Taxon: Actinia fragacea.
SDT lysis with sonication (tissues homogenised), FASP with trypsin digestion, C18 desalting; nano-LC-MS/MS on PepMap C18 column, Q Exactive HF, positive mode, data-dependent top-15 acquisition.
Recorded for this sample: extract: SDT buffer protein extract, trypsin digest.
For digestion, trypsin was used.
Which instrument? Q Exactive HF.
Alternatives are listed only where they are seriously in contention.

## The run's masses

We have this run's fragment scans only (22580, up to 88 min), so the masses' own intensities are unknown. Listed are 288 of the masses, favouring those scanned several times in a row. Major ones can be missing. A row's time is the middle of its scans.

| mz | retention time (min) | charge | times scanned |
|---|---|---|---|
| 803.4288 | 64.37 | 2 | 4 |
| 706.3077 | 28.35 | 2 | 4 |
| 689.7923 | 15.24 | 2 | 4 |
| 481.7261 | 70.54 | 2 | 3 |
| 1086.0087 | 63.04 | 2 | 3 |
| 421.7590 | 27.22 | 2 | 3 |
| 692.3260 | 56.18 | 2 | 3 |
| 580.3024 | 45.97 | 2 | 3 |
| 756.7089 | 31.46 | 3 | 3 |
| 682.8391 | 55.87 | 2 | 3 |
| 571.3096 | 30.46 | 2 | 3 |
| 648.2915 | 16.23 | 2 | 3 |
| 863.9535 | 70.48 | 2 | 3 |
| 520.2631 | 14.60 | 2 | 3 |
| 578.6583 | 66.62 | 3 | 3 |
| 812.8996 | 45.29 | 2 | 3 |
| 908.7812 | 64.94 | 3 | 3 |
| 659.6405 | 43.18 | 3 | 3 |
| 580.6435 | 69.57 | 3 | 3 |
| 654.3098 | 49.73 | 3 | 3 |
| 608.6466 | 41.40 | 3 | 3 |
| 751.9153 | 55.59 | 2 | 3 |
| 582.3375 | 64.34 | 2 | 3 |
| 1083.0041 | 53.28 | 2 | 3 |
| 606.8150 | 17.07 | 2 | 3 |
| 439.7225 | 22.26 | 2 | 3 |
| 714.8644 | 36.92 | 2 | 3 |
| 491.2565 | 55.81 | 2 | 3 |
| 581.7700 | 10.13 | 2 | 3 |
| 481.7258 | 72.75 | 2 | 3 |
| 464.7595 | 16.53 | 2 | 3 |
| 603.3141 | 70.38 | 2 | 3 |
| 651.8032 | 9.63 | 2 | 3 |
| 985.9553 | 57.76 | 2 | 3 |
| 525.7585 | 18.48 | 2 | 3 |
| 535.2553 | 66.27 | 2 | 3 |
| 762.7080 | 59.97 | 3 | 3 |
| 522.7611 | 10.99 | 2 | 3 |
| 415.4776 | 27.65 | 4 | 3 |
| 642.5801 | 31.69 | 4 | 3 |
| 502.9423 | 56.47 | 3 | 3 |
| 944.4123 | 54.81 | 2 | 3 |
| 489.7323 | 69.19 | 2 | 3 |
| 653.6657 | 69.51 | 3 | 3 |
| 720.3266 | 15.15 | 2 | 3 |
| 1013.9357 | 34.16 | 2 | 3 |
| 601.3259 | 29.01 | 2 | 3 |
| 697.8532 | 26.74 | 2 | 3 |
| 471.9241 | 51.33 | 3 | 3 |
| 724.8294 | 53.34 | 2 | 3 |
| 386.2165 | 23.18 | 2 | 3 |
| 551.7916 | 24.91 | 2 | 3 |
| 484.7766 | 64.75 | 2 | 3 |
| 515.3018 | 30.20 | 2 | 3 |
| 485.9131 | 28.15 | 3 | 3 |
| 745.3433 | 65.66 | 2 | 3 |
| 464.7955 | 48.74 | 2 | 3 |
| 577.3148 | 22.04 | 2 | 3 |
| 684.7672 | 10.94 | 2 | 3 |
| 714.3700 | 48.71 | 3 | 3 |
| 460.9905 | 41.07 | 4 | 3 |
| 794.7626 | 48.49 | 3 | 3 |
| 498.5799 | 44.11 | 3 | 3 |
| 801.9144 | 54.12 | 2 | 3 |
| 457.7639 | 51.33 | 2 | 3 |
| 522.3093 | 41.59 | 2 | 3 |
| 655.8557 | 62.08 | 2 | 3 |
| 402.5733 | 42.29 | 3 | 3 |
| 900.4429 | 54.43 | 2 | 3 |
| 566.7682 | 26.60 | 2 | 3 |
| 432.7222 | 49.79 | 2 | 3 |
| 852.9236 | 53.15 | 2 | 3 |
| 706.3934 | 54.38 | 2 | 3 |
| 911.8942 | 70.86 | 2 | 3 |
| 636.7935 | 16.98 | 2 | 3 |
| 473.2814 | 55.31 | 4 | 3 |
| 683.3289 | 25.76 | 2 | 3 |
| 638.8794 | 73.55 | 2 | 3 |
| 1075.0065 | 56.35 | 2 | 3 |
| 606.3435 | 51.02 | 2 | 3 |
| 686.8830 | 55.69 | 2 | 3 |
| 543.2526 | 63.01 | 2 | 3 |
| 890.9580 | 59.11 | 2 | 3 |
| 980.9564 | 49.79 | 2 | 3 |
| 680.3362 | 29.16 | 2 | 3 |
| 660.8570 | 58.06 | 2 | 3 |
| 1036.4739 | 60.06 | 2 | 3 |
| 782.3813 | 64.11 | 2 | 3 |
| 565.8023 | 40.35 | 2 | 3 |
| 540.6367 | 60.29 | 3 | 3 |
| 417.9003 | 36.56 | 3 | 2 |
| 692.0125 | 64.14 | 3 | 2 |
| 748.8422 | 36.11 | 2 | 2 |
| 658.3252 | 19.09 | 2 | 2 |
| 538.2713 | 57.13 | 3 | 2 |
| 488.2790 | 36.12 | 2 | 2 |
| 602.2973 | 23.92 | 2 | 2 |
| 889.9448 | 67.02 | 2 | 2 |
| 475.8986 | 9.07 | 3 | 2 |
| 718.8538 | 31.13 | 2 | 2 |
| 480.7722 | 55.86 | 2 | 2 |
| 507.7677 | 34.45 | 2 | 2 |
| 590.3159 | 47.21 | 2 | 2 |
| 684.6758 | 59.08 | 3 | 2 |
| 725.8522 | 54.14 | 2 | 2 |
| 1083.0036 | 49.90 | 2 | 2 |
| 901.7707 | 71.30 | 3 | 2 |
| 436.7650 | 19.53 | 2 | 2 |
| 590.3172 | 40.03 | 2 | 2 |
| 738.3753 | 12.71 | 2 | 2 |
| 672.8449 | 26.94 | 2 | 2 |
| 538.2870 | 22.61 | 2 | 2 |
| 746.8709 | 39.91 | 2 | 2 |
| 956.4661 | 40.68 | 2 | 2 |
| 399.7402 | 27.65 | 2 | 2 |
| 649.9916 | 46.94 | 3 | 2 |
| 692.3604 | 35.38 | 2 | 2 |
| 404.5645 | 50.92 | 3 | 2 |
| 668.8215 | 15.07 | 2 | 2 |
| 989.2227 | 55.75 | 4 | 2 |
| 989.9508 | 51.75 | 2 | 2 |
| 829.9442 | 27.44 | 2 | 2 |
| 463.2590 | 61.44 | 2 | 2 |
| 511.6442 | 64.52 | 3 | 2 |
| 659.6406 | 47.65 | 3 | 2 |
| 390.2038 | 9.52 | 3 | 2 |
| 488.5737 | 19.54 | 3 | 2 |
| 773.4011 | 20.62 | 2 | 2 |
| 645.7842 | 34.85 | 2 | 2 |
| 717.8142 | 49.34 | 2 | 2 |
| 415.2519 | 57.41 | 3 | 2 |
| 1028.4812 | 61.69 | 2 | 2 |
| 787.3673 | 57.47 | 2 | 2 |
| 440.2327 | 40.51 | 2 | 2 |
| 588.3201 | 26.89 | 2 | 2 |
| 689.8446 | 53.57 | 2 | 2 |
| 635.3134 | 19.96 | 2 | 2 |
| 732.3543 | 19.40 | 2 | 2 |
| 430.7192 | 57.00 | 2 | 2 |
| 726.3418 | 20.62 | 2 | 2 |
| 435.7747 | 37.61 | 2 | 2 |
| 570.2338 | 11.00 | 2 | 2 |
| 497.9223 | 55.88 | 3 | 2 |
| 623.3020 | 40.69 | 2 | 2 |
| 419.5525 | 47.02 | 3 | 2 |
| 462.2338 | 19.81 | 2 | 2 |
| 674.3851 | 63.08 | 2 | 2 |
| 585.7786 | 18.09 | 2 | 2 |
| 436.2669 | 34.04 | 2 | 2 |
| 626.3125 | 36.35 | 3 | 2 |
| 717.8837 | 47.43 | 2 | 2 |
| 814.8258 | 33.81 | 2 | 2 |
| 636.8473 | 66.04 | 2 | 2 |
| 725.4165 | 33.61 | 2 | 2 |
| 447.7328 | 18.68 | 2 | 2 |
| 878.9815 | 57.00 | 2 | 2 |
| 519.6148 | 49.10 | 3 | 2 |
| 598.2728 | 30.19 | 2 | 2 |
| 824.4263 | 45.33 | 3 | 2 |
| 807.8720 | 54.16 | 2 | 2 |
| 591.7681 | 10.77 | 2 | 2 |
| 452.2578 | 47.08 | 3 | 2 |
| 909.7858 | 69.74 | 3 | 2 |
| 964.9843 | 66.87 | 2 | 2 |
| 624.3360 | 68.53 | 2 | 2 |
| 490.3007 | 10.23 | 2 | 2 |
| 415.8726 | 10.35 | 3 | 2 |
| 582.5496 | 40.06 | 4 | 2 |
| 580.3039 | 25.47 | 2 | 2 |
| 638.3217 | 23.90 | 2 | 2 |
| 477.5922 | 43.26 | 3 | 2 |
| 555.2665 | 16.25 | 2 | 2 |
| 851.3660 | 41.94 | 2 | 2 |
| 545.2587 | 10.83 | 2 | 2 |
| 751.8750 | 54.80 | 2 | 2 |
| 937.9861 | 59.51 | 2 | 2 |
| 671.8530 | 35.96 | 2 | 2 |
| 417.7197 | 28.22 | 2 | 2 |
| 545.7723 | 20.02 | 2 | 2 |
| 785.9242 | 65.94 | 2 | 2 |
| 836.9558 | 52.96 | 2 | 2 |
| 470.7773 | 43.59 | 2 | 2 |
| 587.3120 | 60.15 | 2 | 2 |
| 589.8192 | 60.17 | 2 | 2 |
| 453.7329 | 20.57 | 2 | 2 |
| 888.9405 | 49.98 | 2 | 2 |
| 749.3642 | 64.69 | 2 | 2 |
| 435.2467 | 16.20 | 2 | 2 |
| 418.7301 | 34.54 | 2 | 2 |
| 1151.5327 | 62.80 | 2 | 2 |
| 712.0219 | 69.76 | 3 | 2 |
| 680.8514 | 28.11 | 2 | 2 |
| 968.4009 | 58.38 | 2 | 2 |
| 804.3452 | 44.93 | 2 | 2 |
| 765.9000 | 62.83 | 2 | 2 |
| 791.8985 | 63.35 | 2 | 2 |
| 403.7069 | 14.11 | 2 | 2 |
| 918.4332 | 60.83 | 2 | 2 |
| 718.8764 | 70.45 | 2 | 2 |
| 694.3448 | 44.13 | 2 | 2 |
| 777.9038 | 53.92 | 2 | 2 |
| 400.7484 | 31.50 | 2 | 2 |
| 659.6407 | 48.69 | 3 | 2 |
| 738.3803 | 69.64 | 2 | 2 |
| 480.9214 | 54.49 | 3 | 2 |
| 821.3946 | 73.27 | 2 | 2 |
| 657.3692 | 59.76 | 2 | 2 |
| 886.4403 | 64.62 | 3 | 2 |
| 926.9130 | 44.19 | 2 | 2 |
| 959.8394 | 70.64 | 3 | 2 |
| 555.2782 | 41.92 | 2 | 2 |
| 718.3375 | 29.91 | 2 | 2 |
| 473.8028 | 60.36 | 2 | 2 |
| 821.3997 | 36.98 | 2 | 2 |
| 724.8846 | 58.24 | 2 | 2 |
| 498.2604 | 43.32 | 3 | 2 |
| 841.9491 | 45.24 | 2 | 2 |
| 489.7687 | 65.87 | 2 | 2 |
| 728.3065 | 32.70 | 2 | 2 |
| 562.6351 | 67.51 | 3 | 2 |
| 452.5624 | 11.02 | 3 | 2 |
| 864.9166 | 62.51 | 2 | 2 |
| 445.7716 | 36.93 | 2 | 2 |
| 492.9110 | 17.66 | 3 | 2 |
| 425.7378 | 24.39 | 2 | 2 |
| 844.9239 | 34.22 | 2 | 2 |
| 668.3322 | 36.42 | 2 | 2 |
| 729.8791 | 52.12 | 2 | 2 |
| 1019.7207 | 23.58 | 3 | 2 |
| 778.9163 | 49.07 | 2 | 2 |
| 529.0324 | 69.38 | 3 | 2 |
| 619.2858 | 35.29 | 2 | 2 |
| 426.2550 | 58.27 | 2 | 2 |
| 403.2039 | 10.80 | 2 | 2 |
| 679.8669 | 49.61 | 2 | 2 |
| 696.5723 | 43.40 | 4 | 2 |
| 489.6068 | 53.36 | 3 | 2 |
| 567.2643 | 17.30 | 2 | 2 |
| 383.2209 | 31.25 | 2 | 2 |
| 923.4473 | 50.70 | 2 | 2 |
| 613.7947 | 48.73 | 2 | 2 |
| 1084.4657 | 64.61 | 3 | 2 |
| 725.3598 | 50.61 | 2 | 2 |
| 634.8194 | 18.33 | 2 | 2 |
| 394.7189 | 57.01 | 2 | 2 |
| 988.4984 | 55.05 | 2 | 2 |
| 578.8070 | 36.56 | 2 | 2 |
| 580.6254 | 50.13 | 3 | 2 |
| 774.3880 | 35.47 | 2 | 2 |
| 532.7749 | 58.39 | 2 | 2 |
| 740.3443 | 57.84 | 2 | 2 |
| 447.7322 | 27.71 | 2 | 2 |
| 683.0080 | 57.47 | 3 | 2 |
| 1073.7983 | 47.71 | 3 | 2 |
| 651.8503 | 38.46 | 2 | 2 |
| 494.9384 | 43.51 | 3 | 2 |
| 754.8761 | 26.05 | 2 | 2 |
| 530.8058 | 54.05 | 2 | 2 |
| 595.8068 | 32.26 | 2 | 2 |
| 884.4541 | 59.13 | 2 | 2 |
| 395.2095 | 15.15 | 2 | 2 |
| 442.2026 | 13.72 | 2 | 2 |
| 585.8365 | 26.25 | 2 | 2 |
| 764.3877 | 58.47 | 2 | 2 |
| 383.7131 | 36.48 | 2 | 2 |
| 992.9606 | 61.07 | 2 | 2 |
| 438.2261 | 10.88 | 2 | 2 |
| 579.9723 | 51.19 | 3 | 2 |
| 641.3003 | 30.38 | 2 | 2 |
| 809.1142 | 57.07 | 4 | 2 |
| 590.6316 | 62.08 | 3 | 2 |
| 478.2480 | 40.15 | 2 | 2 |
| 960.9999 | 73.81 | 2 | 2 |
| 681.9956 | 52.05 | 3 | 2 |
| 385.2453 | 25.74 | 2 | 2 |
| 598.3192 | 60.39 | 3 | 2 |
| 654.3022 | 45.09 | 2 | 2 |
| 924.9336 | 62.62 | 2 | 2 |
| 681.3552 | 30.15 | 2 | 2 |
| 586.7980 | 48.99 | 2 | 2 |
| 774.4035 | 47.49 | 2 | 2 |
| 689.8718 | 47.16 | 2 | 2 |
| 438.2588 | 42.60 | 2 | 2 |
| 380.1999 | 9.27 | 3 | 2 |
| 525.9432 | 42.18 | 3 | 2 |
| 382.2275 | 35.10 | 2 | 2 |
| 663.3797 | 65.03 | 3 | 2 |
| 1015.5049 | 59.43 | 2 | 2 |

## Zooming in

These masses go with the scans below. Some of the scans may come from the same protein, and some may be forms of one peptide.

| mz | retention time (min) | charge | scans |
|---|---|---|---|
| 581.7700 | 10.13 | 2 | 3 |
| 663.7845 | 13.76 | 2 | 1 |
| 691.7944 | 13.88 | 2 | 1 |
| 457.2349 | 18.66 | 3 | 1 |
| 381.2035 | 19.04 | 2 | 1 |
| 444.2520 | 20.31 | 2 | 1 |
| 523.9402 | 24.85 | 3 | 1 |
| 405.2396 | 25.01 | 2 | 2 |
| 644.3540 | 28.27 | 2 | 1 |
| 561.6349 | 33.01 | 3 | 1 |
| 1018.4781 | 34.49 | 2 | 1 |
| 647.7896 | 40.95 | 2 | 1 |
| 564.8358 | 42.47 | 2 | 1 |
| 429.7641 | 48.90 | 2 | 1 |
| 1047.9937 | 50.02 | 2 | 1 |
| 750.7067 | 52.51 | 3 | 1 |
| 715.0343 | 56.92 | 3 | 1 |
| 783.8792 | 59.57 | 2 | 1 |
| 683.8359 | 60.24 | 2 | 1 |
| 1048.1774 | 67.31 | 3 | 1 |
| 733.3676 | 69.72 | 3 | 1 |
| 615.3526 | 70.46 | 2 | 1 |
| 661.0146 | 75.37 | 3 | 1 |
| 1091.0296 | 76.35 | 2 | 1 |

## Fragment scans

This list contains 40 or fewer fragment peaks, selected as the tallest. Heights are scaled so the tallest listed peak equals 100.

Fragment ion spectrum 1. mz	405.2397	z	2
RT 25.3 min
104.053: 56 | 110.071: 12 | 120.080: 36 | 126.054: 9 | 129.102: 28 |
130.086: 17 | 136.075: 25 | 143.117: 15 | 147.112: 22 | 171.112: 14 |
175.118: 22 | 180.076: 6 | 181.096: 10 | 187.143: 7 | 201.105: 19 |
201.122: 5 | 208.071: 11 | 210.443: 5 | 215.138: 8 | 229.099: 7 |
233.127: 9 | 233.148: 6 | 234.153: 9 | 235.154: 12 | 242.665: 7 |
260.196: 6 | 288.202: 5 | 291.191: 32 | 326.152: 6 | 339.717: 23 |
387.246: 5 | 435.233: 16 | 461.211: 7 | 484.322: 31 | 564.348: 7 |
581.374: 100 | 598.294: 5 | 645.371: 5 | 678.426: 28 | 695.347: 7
Marked peaks: 104.053 is imm. M; 175.118 is y1; 201.105 is a2; 229.099 is b2; 234.153 is y4-NH3²⁺; 242.665 is y4²⁺; 288.202 is y2; 291.191 is y5²⁺; 326.152 is b3; 339.717 is y6²⁺; 484.322 is y4; 564.348 is y5-NH3; 581.374 is y5; 678.426 is y6
Putative peptide: MPPPVIR
Assignment confidence: 98%
Close rivals: none found
Protein: fumarate hydratase (LOC116294387, A0A6P8HN98, Actinia tenebrosa)

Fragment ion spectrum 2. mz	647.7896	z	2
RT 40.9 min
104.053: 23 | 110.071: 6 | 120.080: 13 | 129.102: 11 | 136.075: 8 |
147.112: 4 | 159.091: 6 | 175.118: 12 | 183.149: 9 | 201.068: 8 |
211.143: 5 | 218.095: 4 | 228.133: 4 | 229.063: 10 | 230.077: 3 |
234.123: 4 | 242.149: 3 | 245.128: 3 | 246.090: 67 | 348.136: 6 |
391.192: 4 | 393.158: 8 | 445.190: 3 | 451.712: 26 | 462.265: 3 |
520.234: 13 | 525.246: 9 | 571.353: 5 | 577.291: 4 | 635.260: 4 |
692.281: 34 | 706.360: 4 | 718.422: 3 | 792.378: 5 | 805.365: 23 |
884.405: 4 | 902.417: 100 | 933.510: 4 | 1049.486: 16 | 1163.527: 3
Marked peaks: 104.053 is imm. M; 120.080 is imm. F; 175.118 is y1; 183.149 is int(PI-CO); 211.143 is int(PI); 218.095 is a2; 229.063 is b2-NH3; 245.128 is int(FP); 246.090 is b2; 391.192 is y3; 393.158 is b3; 451.712 is y8²⁺; 520.234 is y4; 525.246 is y9²⁺; 635.260 is y5; 692.281 is y6; 805.365 is y7; 884.405 is y8-H2O; 902.417 is y8; 1049.486 is y9; 1163.527 is y10
Putative peptide: MNFPIGDESER
Assignment confidence: 99%
Close rivals: none found
Protein: fumarate hydratase (LOC116294387, A0A6P8HN98, Actinia tenebrosa)

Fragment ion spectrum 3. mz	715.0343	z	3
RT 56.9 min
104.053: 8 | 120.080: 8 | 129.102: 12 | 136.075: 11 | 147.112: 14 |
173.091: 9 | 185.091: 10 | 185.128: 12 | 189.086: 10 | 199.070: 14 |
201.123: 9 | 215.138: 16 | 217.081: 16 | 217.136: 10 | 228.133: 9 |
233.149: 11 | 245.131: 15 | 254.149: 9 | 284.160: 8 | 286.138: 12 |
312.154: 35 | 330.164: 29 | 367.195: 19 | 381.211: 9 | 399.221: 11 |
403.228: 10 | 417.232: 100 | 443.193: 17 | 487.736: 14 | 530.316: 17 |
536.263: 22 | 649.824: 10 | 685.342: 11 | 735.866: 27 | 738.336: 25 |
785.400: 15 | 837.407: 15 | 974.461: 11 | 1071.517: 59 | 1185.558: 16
Marked peaks: 104.053 is imm. M; 129.102 is y1-H2O; 136.075 is imm. Y; 147.112 is y1; 173.091 is int(TA); 185.128 is int(AL); 189.086 is a2; 199.070 is b2-H2O; 201.123 is y2-NH3; 217.081 is b2; 217.136 is int(LM-CO); 228.133 is int(LN); 245.131 is int(LM); 312.154 is b3-H2O; 330.164 is b3; 403.228 is y4; 443.193 is b4-H2O; 487.736 is y9²⁺; 536.263 is y10²⁺; 649.824 is y12²⁺; 685.342 is y13²⁺; 735.866 is y14²⁺; 738.336 is y7; 785.400 is y15²⁺; 837.407 is y8; 974.461 is y9; 1071.517 is y10; 1185.558 is y11
Putative peptide: ESLMLVTALNPHVGYDNAAK
Assignment confidence: 99%
Close rivals: none found
Protein: fumarate hydratase (LOC116294387, A0A6P8HN98, Actinia tenebrosa)

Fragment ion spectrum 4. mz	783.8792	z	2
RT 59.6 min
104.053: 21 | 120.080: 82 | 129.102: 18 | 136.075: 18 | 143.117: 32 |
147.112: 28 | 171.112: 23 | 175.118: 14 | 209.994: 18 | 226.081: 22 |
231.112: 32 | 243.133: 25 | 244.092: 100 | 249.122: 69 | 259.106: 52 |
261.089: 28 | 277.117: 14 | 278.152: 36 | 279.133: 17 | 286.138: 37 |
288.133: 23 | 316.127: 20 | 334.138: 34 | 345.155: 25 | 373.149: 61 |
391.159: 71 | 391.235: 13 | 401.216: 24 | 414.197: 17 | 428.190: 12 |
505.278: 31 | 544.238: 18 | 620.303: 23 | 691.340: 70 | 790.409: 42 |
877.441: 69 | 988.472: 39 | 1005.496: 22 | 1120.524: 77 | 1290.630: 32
Marked peaks: 104.053 is imm. M; 120.080 is imm. F; 129.102 is y1-H2O; 143.117 is int(GL-CO); 147.112 is y1; 171.112 is int(GL); 244.092 is int(DQ); 249.122 is a2; 259.106 is b2-H2O; 277.117 is b2; 278.152 is y2; 286.138 is int(GLD); 316.127 is b3-H2O; 334.138 is b3; 391.235 is y3; 414.197 is int(GLDQ); 505.278 is y4; 544.238 is b5-H2O; 620.303 is y5; 691.340 is y6; 790.409 is y7; 877.441 is y8; 988.472 is y9-NH3; 1005.496 is y9; 1120.524 is y10; 1290.630 is y12
Putative peptide: EFGLDQSVADNIMK
Assignment confidence: 99%
Close rivals: none found
Protein: fumarate hydratase (LOC116294387, A0A6P8HN98, Actinia tenebrosa)

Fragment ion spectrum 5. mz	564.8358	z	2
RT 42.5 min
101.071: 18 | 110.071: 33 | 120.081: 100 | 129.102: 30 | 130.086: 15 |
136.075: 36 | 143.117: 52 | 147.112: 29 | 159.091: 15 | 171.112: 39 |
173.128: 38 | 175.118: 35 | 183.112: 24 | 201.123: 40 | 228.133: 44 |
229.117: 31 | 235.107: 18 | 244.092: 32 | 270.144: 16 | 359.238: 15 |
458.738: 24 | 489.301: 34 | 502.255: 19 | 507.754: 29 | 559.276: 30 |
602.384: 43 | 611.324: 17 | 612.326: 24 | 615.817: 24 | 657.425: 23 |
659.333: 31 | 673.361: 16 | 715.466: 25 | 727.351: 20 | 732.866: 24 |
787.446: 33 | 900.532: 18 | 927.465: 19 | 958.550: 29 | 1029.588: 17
Marked peaks: 101.071 is imm. Q; 129.102 is y1-H2O; 130.086 is y1-NH3; 143.117 is a2; 147.112 is y1; 171.112 is b2; 489.301 is y4; 602.384 is y5; 715.466 is y6; 958.550 is y8; 1029.588 is y9
Putative peptide: VADQILTQLK
Assignment confidence: 99%
Close rivals: none found
Protein: Exportin-1 (LOC116299231, A0A6P8I9B7, Actinia tenebrosa)

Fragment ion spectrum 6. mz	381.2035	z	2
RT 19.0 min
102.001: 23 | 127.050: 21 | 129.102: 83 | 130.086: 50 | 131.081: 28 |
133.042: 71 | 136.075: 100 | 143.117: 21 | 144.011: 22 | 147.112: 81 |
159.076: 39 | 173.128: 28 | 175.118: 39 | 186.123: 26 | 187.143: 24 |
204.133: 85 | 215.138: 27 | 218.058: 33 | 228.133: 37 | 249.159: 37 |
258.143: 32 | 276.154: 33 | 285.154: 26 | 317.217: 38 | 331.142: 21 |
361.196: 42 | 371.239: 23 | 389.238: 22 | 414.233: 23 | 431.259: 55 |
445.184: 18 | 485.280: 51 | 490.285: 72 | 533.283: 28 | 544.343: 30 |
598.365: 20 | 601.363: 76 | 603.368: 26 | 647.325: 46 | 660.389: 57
Marked peaks: 129.102 is y1-H2O; 130.086 is y1-NH3; 133.042 is a1; 147.112 is y1; 186.123 is y2-H2O; 204.133 is y2; 218.058 is b2; 285.154 is int(GLN); 317.217 is y3; 331.142 is b3; 414.233 is y4-NH3; 431.259 is y4; 445.184 is b4; 544.343 is y5; 601.363 is y6
Putative peptide: C(+57.02)GLNLGK
Assignment confidence: 99%
Close rivals: none found
Protein: Keratinocyte proline-rich protein-like isoform X1 (LOC116291846, A0A6P8HQG4, Actinia tenebrosa) (or a close relative)

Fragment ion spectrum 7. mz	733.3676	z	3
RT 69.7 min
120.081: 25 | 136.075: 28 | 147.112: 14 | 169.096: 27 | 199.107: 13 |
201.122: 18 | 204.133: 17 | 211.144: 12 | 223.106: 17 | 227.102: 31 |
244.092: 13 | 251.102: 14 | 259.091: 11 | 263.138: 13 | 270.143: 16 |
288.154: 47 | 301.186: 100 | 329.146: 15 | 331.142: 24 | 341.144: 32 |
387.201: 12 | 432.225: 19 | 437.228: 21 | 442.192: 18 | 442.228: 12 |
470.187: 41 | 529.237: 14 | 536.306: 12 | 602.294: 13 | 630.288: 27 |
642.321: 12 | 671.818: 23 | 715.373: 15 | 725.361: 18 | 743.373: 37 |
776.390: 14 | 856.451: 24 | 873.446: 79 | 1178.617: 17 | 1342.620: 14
Marked peaks: 147.112 is y1; 199.107 is int(PE-CO); 201.122 is int(SI); 204.133 is y2; 211.144 is int(LP); 227.102 is int(PE); 244.092 is int(EN); 270.143 is int(SSI-H2O); 288.154 is int(SSI); 301.186 is y3; 329.146 is int(PGSS); 331.142 is b3; 341.144 is int(PEN); 432.225 is y4; 437.228 is y9²⁺; 442.228 is int(PGSSI); 470.187 is int(PENE); 602.294 is a6; 630.288 is b6; 671.818 is y13²⁺; 715.373 is a7; 725.361 is b7-H2O; 743.373 is b7; 776.390 is y8; 856.451 is b8; 873.446 is y9; 1342.620 is y13
Putative peptide: C(+57.02)GLGELLLPENEPGSSIMPGK
Assignment confidence: 99%
Close rivals: none found
Protein: fumarate hydratase (LOC116294387, A0A6P8HN98, Actinia tenebrosa)

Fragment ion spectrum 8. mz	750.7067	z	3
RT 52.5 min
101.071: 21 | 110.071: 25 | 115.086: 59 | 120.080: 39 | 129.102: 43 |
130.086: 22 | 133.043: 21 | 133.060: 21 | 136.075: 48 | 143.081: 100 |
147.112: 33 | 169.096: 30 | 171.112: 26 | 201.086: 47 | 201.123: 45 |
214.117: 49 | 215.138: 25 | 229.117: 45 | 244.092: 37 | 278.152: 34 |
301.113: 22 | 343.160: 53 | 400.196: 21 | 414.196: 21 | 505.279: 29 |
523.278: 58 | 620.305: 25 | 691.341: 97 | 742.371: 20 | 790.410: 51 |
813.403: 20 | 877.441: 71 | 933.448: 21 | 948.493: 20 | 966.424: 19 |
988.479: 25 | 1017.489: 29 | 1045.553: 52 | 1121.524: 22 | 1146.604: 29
Compared with scan 4, the neutral mass is about 683.35 Da heavier. The peaks in common include that scan's y1, y2, y4, y5, y6, y7 and y8. Shifted by that mass: that scan's b3 to 1017.489 (b10 here).
Marked peaks: 101.071 is imm. Q; 115.086 is a2; 120.080 is imm. F; 129.102 is y1-H2O; 130.086 is y1-NH3; 143.081 is b2; 147.112 is y1; 171.112 is int(GL); 201.086 is int(AE); 201.123 is int(EV-CO); 214.117 is b3; 229.117 is int(EV); 244.092 is int(DQ); 278.152 is y2; 301.113 is int(ADN); 343.160 is b4; 414.196 is int(AEVN); 505.279 is y4; 620.305 is y5; 691.341 is y6; 790.410 is y7; 813.403 is b8; 877.441 is y8; 988.479 is y9-NH3; 1017.489 is b10
Putative peptide: AAAEVNKEFGLDQSVADNIMK
Assignment confidence: 99%
Close rivals: none found
Protein: fumarate hydratase (LOC116294387, A0A6P8HN98, Actinia tenebrosa)

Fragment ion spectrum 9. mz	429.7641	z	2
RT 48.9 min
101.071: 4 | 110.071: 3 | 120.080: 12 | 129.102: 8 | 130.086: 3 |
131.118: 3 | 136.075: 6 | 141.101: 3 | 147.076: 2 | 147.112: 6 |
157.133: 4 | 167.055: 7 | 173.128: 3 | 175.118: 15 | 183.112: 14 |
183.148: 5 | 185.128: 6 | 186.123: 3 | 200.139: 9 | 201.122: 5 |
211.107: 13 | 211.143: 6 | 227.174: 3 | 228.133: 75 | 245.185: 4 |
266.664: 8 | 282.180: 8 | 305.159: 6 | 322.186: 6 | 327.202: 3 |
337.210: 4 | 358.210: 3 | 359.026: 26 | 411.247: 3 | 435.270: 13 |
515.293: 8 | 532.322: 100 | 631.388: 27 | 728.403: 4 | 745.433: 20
Marked peaks: 120.080 is imm. F; 175.118 is y1; 183.148 is int(PL-CO); 200.139 is a2; 211.107 is b2-NH3; 211.143 is int(PL); 228.133 is b2; 266.664 is y4²⁺; 305.159 is y2-NH3; 322.186 is y2; 327.202 is b3; 358.210 is int(PLF); 435.270 is y3; 515.293 is y4-NH3; 532.322 is y4; 631.388 is y5; 728.403 is y6-NH3; 745.433 is y6
Putative peptide: LNVPLFR
Assignment confidence: 99%
Close rivals: none found
Protein: Exportin-1 (LOC116299231, A0A6P8I9B7, Actinia tenebrosa)

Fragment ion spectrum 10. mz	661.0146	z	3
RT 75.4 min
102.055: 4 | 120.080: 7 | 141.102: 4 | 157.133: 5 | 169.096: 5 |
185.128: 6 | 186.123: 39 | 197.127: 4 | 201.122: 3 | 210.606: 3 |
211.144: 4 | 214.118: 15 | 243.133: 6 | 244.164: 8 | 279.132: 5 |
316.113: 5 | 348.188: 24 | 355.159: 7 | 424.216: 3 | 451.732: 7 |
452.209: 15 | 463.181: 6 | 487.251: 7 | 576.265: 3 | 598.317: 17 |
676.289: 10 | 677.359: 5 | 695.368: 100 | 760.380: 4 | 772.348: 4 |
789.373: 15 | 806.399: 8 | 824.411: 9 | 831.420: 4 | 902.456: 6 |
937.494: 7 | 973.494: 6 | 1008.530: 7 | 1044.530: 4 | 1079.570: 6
Marked peaks: 102.055 is imm. E; 120.080 is imm. F; 157.133 is int(AI-CO); 185.128 is int(AI); 186.123 is a2; 214.118 is b2; 243.133 is int(LE); 244.164 is y2; 316.113 is int(DEA); 348.188 is y6²⁺; 355.159 is int(PEQ); 452.209 is int(PPEQ); 463.181 is int(FDEA); 598.317 is y5; 676.289 is b6; 677.359 is y6-H2O; 695.368 is y6; 772.348 is b7-NH3; 789.373 is b7; 806.399 is y7-H2O; 824.411 is y7; 902.456 is b8; 937.494 is y8; 973.494 is b9; 1008.530 is y9; 1044.530 is b10; 1079.570 is y10
Putative peptide: NVFDEAILAALEPPEQPK
Assignment confidence: 99%
Close rivals: none found
Protein: Cdc42 homolog (LOC116303859, A0A6P8IQH7, Actinia tenebrosa)

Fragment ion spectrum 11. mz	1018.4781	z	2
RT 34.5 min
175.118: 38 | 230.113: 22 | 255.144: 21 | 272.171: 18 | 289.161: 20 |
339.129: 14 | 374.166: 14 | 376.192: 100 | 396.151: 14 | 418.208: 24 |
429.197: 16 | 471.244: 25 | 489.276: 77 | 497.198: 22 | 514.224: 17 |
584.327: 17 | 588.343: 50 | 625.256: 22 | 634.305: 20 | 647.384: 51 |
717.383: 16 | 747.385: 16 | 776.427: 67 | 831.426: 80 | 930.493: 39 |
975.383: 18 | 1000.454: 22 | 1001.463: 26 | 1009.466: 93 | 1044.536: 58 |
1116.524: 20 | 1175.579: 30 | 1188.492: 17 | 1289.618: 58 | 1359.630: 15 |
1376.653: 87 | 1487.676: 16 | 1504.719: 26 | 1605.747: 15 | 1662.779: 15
Marked peaks: 175.118 is y1; 230.113 is b2; 289.161 is y2; 374.166 is b4; 376.192 is y3; 489.276 is y4; 514.224 is b6-H2O; 588.343 is y5; 717.383 is y6; 831.426 is y7; 930.493 is y8; 975.383 is b10-NH3; 1009.466 is prec-H2O²⁺; 1044.536 is y9; 1175.579 is y10; 1188.492 is b12-NH3; 1289.618 is y11; 1359.630 is y12-NH3; 1376.653 is y12; 1487.676 is y13-NH3; 1504.719 is y13; 1605.747 is y14; 1662.779 is y15
Putative peptide: QTGSGTQSNMNVNEVISNR
Assignment confidence: 99%
Close rivals: none found
Protein: fumarate hydratase (LOC116294387, A0A6P8HN98, Actinia tenebrosa)

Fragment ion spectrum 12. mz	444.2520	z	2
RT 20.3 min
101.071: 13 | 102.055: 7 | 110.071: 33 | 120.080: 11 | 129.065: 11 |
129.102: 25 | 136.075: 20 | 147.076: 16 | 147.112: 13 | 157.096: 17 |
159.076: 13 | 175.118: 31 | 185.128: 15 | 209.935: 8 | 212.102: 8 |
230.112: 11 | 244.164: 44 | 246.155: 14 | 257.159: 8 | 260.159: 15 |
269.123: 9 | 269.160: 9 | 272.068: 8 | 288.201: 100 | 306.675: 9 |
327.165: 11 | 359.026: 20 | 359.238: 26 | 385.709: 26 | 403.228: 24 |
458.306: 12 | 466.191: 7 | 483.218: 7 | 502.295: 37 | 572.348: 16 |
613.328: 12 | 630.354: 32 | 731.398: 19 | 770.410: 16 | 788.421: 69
Marked peaks: 101.071 is imm. Q; 129.102 is a2; 157.096 is b2; 159.076 is int(GT); 175.118 is y1; 212.102 is int(TQ-H2O); 230.112 is int(TQ); 288.201 is y2; 306.675 is y5-H2O²⁺; 385.709 is y7-H2O²⁺; 403.228 is y3; 502.295 is y4; 613.328 is y5-NH3; 630.354 is y5; 731.398 is y6; 770.410 is y7-H2O; 788.421 is y7
Putative peptide: VGTQVDLR
Assignment confidence: 99%
Close rivals: none found
Protein: Cdc42 homolog (LOC116303859, A0A6P8IQH7, Actinia tenebrosa)

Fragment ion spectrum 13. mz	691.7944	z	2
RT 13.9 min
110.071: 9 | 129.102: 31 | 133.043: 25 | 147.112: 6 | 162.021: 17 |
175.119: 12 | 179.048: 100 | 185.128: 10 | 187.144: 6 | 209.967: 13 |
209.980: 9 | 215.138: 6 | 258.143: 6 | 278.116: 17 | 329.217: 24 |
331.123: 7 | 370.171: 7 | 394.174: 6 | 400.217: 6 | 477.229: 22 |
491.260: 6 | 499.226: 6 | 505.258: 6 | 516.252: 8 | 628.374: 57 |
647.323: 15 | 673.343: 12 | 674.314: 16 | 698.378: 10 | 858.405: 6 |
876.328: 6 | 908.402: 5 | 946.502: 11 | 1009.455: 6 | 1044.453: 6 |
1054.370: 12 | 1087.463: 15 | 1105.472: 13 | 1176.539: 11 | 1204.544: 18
Marked peaks: 133.043 is imm. C(cam); 179.048 is y1; 278.116 is y2; 329.217 is b3; 370.171 is int(PSGQ); 698.378 is b7; 858.405 is b8; 1054.370 is y9; 1087.463 is b10-H2O; 1105.472 is b10; 1176.539 is a11; 1204.544 is b11
Putative peptide: KVTPSGQC(+57.02)C(+57.02)SVC(+57.02)
Assignment confidence: 85%
Close rivals: anything else 15%
Protein: Uncharacterized protein LOC116296511 (LOC116296511, A0A6P8HYL2, Actinia tenebrosa)

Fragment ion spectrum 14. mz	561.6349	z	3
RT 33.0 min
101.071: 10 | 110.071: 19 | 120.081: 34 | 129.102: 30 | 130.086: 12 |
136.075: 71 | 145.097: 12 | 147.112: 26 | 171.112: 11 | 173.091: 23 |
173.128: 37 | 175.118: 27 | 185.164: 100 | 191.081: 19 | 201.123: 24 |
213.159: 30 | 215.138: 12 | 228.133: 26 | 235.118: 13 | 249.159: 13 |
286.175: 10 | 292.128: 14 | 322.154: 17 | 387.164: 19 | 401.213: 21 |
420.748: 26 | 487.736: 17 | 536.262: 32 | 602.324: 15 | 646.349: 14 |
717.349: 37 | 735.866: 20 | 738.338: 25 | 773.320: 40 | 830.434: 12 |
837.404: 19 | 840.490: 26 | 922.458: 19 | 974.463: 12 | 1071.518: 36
Relative to scan 3, the neutral mass is about 460.20 Da lighter. Recurring here: scan 3's y1, y7, y8, y9, y9²⁺, y10, y10²⁺ and y14²⁺.
Marked peaks: 110.071 is imm. H; 129.102 is y1-H2O; 130.086 is y1-NH3; 136.075 is imm. Y; 145.097 is y3²⁺; 147.112 is y1; 173.091 is int(TA); 185.164 is a2; 201.123 is y2-NH3; 213.159 is b2; 228.133 is int(LN); 235.118 is int(PH); 286.175 is int(TAL); 487.736 is y9²⁺; 536.262 is y10²⁺; 735.866 is y14²⁺; 738.338 is y7; 837.404 is y8; 974.463 is y9; 1071.518 is y10
Putative peptide: LVTALNPHVGYDNAAK
Assignment confidence: 90%
Close rivals: none found
Protein: fumarate hydratase (LOC116294387, A0A6P8HN98, Actinia tenebrosa)

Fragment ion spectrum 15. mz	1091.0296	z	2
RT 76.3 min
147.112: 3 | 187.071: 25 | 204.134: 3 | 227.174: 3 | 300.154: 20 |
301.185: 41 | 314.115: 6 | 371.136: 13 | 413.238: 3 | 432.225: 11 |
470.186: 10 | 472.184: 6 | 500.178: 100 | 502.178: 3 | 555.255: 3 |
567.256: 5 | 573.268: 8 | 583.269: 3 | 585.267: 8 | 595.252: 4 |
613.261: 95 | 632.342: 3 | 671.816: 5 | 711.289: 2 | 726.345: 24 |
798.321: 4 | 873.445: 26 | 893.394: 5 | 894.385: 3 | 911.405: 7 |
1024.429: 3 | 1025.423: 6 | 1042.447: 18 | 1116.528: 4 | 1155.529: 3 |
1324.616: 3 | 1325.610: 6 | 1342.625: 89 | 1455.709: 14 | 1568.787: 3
Relative to scan 7, the neutral mass is about 17.04 Da lighter. The peaks in common include that scan's y1, y2, y3, y4, y9, y13 and y13²⁺. Shifted by that mass: that scan's b6 to 613.261, b7 to 726.345.
Marked peaks: 147.112 is y1; 187.071 is int(GE); 204.134 is y2; 227.174 is int(LL); 300.154 is int(LGE); 301.185 is y3; 314.115 is b3; 371.136 is b4; 413.238 is int(LGEL); 432.225 is y4; 470.186 is int(PENE); 472.184 is a5; 500.178 is b5; 573.268 is int(PGSSIM); 585.267 is a6; 595.252 is b6-H2O; 613.261 is b6; 632.342 is y6; 671.816 is y13²⁺; 726.345 is b7; 873.445 is y9; 1116.528 is y11; 1324.616 is y13-H2O; 1342.625 is y13; 1455.709 is y14; 1568.787 is y15
Putative peptide: C(+39.99)GLGELLLPENEPGSSIMPGK
Assignment confidence: 70%
Close rivals: anything else 30%
Protein: fumarate hydratase (LOC116294387, A0A6P8HN98, Actinia tenebrosa), if the peptide is right

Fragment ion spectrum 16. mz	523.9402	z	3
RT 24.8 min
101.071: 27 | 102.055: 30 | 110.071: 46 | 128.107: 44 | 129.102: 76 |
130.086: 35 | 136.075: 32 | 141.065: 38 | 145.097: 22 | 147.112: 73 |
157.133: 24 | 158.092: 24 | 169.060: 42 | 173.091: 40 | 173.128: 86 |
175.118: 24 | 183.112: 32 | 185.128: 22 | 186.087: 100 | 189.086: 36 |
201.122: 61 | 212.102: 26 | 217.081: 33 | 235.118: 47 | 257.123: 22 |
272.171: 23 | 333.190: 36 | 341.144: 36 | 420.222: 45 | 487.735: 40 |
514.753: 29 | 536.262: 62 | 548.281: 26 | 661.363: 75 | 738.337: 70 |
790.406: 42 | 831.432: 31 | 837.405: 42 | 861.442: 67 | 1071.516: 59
Compared with scan 14, the neutral mass is about 113.08 Da lighter. Recurring here: that scan's y1, y3²⁺, y7, y8, y9²⁺, y10 and y10²⁺.
Marked peaks: 110.071 is imm. H; 129.102 is y1-H2O; 130.086 is y1-NH3; 136.075 is imm. Y; 145.097 is y3²⁺; 147.112 is y1; 173.128 is a2; 183.112 is b2-H2O; 201.122 is b2; 257.123 is int(NAA); 487.735 is y9²⁺; 536.262 is y10²⁺; 738.337 is y7; 837.405 is y8; 1071.516 is y10
Putative peptide: VTALNPHVGYDNAAK
Assignment confidence: 99%
Close rivals: none found
Protein: fumarate hydratase (LOC116294387, A0A6P8HN98, Actinia tenebrosa)

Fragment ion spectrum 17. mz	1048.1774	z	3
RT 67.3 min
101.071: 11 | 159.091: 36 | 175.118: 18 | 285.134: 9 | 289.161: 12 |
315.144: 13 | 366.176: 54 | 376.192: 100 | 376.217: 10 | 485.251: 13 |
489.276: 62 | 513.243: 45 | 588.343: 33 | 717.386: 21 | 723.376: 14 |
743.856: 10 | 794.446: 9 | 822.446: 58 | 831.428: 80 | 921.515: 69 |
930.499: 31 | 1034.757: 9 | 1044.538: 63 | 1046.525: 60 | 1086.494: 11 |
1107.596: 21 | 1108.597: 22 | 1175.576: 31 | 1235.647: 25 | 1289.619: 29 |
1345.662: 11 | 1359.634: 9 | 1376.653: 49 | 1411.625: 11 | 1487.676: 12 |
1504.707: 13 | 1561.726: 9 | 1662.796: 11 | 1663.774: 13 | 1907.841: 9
Compared with scan 11, this peptide measures about 1106.57 Da heavier. Shared peaks include scan 11's y6, y7, y8, y9, y10, y11, y12 and y13.
Marked peaks: 101.071 is imm. Q; 159.091 is imm. W; 175.118 is y1; 285.134 is int(HF); 289.161 is y2; 315.144 is int(WQ); 366.176 is b3; 376.192 is y3; 485.251 is a4; 489.276 is y4; 513.243 is b4; 588.343 is y5; 717.386 is y6; 723.376 is b6; 743.856 is y13-H2O²⁺; 822.446 is b7; 831.428 is y7; 921.515 is b8; 930.499 is y8; 1044.538 is y9; 1107.596 is b9; 1108.597 is b9 iso1; 1175.576 is y10; 1235.647 is b10; 1289.619 is y11; 1359.634 is y12-NH3; 1376.653 is y12; 1487.676 is y13-NH3; 1504.707 is y13
Putative peptide: IDHFPLVVWQTGSGTQSNMNVNEVISNR
Assignment confidence: 90%
Close rivals: none found
Protein: fumarate hydratase (LOC116294387, A0A6P8HN98, Actinia tenebrosa)

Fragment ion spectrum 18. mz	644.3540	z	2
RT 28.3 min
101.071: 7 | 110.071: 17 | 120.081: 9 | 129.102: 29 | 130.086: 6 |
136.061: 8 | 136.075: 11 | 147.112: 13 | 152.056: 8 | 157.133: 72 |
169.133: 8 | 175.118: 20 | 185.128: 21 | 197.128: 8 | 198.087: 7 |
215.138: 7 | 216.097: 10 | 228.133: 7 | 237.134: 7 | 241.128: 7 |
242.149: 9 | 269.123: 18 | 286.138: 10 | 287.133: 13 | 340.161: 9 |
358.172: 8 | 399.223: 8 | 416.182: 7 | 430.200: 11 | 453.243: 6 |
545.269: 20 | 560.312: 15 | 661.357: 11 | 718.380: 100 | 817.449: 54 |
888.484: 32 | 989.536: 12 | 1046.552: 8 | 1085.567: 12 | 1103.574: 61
Marked peaks: 157.133 is a2; 175.118 is y1; 185.128 is b2; 198.087 is int(NT-H2O); 216.097 is int(NT); 228.133 is int(LN); 242.149 is b3; 287.133 is int(GGTA); 453.243 is b6-H2O; 560.312 is y5; 661.357 is y6; 718.380 is y7; 817.449 is y8; 888.484 is y9; 989.536 is y10; 1046.552 is y11; 1085.567 is y12-H2O; 1103.574 is y12
Putative peptide: AIGGTAVGTGLNTR
Assignment confidence: 99%
Close rivals: none found
Protein: fumarate hydratase (LOC116294387, A0A6P8HN98, Actinia tenebrosa)

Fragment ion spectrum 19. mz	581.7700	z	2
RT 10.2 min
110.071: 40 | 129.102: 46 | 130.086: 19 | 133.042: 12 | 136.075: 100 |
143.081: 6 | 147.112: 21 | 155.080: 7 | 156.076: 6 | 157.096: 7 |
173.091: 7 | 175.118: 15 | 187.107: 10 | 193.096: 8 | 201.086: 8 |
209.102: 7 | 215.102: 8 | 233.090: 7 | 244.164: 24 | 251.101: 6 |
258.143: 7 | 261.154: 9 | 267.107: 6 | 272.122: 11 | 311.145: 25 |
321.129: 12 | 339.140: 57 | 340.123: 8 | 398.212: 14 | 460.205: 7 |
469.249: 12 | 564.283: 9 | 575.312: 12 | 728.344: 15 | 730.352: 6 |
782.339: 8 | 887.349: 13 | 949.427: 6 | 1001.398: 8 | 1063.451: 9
Marked peaks: 110.071 is imm. H; 129.102 is y1-H2O; 130.086 is y1-NH3; 133.042 is imm. C(cam); 136.075 is imm. Y; 147.112 is y1; 187.107 is a2; 209.102 is int(AH); 215.102 is b2; 261.154 is y2; 272.122 is b3; 398.212 is y3; 469.249 is y4; 728.344 is y6; 1063.451 is y9
Putative peptide: VDGYC(+57.02)VAHNK
Assignment confidence: 99%
Close rivals: none found
Protein: Uncharacterized protein LOC116296511 (LOC116296511, A0A6P8HYL2, Actinia tenebrosa)

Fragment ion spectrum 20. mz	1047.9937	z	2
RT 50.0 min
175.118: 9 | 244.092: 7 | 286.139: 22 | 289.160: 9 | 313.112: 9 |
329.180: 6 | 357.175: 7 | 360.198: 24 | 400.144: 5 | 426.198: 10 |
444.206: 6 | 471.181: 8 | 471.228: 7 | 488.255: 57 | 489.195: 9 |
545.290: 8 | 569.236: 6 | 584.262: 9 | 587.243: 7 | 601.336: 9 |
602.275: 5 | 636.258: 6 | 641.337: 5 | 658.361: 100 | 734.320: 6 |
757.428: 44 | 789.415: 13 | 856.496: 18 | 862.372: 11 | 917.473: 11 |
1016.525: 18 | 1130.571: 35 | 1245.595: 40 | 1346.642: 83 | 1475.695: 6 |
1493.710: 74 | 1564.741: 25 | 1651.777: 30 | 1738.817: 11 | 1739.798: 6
Marked peaks: 175.118 is y1; 244.092 is int(GDA); 286.139 is b3; 289.160 is y2; 329.180 is a4; 357.175 is b4; 360.198 is y3; 426.198 is b5-H2O; 444.206 is b5; 471.228 is y4-NH3; 488.255 is y4; 584.262 is b7-H2O; 601.336 is y5; 602.275 is b7; 641.337 is y6-NH3; 658.361 is y6; 757.428 is y7; 856.496 is y8; 1016.525 is y9; 1130.571 is y10; 1245.595 is y11; 1346.642 is y12; 1475.695 is y13-H2O; 1493.710 is y13; 1564.741 is y14; 1651.777 is y15; 1738.817 is y16
Putative peptide: IGDASSAFTDNC(+57.02)VVGIQANR
Assignment confidence: 99%
Close rivals: none found
Protein: fumarate hydratase (LOC116294387, A0A6P8HN98, Actinia tenebrosa)

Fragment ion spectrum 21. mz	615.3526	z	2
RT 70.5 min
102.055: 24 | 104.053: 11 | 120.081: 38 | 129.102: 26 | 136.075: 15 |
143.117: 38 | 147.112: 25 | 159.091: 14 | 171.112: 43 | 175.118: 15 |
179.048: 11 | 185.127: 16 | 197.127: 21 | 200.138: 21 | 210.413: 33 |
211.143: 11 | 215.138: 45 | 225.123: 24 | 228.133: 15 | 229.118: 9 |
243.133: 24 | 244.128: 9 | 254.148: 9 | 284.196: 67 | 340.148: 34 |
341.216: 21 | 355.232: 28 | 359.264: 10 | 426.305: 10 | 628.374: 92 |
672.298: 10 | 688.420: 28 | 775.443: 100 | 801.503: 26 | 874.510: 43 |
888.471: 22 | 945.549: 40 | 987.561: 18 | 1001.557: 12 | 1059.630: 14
Marked peaks: 102.055 is a1; 129.102 is y1-H2O; 147.112 is y1; 215.138 is a2; 225.123 is b2-H2O; 243.133 is b2; 340.148 is b3-H2O; 359.264 is y3; 688.420 is y6; 801.503 is y7; 987.561 is y9
Putative peptide: ELDALTDLLVK
Assignment confidence: 99%
Close rivals: none found
Protein: Zyxin (LOC116286839, A0A6P8H1K7, Actinia tenebrosa)

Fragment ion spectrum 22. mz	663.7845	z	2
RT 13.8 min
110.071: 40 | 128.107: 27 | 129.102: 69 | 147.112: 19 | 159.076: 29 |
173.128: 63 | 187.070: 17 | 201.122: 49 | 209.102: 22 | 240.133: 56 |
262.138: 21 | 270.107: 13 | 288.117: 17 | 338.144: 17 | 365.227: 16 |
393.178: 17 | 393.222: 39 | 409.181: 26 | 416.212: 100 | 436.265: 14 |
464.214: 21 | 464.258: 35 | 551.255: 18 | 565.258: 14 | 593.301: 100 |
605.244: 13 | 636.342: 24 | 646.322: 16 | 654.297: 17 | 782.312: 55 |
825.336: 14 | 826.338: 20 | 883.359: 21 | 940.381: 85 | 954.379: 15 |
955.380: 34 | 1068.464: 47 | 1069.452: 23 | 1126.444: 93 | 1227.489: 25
Marked peaks: none
Putative peptide: no confident match

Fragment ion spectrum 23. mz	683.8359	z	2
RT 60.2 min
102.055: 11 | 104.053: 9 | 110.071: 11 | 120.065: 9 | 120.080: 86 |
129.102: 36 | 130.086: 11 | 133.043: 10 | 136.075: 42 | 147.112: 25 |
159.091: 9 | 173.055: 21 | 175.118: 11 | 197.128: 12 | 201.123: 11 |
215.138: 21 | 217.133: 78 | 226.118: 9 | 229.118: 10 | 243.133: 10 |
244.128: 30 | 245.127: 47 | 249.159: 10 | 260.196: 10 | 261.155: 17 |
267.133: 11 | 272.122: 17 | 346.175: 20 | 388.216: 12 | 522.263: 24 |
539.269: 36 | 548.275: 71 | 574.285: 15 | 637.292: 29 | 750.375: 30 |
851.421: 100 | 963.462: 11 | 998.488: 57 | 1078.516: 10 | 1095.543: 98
Marked peaks: 120.080 is imm. F; 129.102 is y1-H2O; 130.086 is y1-NH3; 147.112 is y1; 173.055 is b2; 197.128 is int(VP); 201.123 is int(LD-CO); 215.138 is int(TL); 217.133 is int(PF-CO); 229.118 is int(LD); 244.128 is a3; 245.127 is int(PF); 261.155 is y2; 272.122 is b3; 346.175 is int(PFT); 522.263 is y4; 539.269 is y9-H2O²⁺; 548.275 is y9²⁺; 574.285 is int(PFTLD); 637.292 is y5; 750.375 is y6; 851.421 is y7; 998.488 is y8; 1078.516 is y9-NH3; 1095.543 is y9
Putative peptide: DGVPFTLDNFNK
Assignment confidence: 99%
Close rivals: none found
Protein: Zyxin (LOC116286839, A0A6P8H1K7, Actinia tenebrosa)

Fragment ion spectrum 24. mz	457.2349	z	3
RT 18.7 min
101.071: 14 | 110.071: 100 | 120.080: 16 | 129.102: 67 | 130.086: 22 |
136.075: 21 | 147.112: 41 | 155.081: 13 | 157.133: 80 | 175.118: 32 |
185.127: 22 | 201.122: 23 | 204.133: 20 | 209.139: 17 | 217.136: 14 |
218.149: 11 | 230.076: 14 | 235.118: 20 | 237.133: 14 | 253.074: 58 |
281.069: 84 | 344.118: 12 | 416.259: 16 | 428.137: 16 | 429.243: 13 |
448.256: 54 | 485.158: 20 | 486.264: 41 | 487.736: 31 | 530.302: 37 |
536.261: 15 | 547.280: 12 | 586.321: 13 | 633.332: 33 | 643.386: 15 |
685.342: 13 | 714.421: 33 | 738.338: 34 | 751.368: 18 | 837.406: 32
Compared with scan 16, this peptide measures about 200.12 Da lighter. Shared peaks include that scan's y1, y7, y8, y9²⁺ and y10²⁺.
Marked peaks: 110.071 is imm. H; 129.102 is y1-H2O; 130.086 is y1-NH3; 136.075 is imm. Y; 147.112 is y1; 157.133 is a2; 185.127 is b2; 201.122 is y2-NH3; 218.149 is y2; 487.736 is y9²⁺; 536.261 is y10²⁺; 685.342 is prec²⁺; 738.338 is y7; 837.406 is y8
Putative peptide: ALNPHVGYDNAAK
Assignment confidence: 99%
Close rivals: none found
Protein: fumarate hydratase (LOC116294387, A0A6P8HN98, Actinia tenebrosa)

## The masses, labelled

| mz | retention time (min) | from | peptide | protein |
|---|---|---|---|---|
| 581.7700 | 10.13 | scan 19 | VDGYC(+57.02)VAHNK | Uncharacterized protein LOC116296511 (A0A6P8HYL2) |
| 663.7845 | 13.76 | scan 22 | unlabelled | - |
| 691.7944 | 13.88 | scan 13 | KVTPSGQC(+57.02)C(+57.02)SVC(+57.02) | Uncharacterized protein LOC116296511 (A0A6P8HYL2) |
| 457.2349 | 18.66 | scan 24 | ALNPHVGYDNAAK | fumarate hydratase (A0A6P8HN98) |
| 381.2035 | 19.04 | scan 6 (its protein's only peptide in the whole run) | C(+57.02)GLNLGK | Keratinocyte proline-rich protein-like isoform X1 (A0A6P8HQG4) (or a close relative) (rests on one peptide) |
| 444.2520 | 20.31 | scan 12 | VGTQVDLR | Cdc42 homolog (A0A6P8IQH7) |
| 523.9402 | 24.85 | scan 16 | VTALNPHVGYDNAAK | fumarate hydratase (A0A6P8HN98) |
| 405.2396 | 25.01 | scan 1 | MPPPVIR | fumarate hydratase (A0A6P8HN98) |
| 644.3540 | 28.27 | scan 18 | AIGGTAVGTGLNTR | fumarate hydratase (A0A6P8HN98) |
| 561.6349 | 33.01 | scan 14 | LVTALNPHVGYDNAAK | fumarate hydratase (A0A6P8HN98) |
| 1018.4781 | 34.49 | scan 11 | QTGSGTQSNMNVNEVISNR | fumarate hydratase (A0A6P8HN98) |
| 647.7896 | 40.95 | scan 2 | MNFPIGDESER | fumarate hydratase (A0A6P8HN98) |
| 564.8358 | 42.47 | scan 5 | VADQILTQLK | Exportin-1 (A0A6P8I9B7) |
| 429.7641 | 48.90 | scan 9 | LNVPLFR | Exportin-1 (A0A6P8I9B7) |
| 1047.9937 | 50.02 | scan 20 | IGDASSAFTDNC(+57.02)VVGIQANR | fumarate hydratase (A0A6P8HN98) |
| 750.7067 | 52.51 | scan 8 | AAAEVNKEFGLDQSVADNIMK | fumarate hydratase (A0A6P8HN98) |
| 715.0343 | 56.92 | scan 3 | ESLMLVTALNPHVGYDNAAK | fumarate hydratase (A0A6P8HN98) |
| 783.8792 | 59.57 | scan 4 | EFGLDQSVADNIMK | fumarate hydratase (A0A6P8HN98) |
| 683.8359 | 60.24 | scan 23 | DGVPFTLDNFNK | Zyxin (A0A6P8H1K7) |
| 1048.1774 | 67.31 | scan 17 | IDHFPLVVWQTGSGTQSNMNVNEVISNR | fumarate hydratase (A0A6P8HN98) |
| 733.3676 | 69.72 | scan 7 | C(+57.02)GLGELLLPENEPGSSIMPGK | fumarate hydratase (A0A6P8HN98) |
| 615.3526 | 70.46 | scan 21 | ELDALTDLLVK | Zyxin (A0A6P8H1K7) |
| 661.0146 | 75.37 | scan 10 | NVFDEAILAALEPPEQPK | Cdc42 homolog (A0A6P8IQH7) |
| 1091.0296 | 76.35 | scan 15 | C(+39.99)GLGELLLPENEPGSSIMPGK (uncertain) | fumarate hydratase (A0A6P8HN98), if the peptide is right |

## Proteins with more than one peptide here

- Scans 1, 2, 3, 4, 7, 8, 11, 14, 16, 17, 18, 20 and 24: 13 peptides of fumarate hydratase (LOC116294387, A0A6P8HN98, Actinia tenebrosa). These scans cover residues 65-82, 90-110, 121-148, 261-274, 339-359, 411-430 and 439-458 of its 498 residues. Scan 15 may belong here too.
- Scans 5 and 9: 2 peptides of Exportin-1 (LOC116299231, A0A6P8I9B7, Actinia tenebrosa). These scans cover residues 43-52 and 253-259 of its 1070 residues.
- Scans 10 and 12: 2 peptides of Cdc42 homolog (LOC116303859, A0A6P8IQH7, Actinia tenebrosa). These scans cover residues 113-120 and 167-184 of its 191 residues.
- Scans 13 and 19: 2 peptides of Uncharacterized protein LOC116296511 (LOC116296511, A0A6P8HYL2, Actinia tenebrosa). These scans cover residues 136-145 and 187-198 of its 284 residues.
- Scans 21 and 23: 2 peptides of Zyxin (LOC116286839, A0A6P8H1K7, Actinia tenebrosa). These scans cover residues 77-87 and 195-206 of its 305 residues.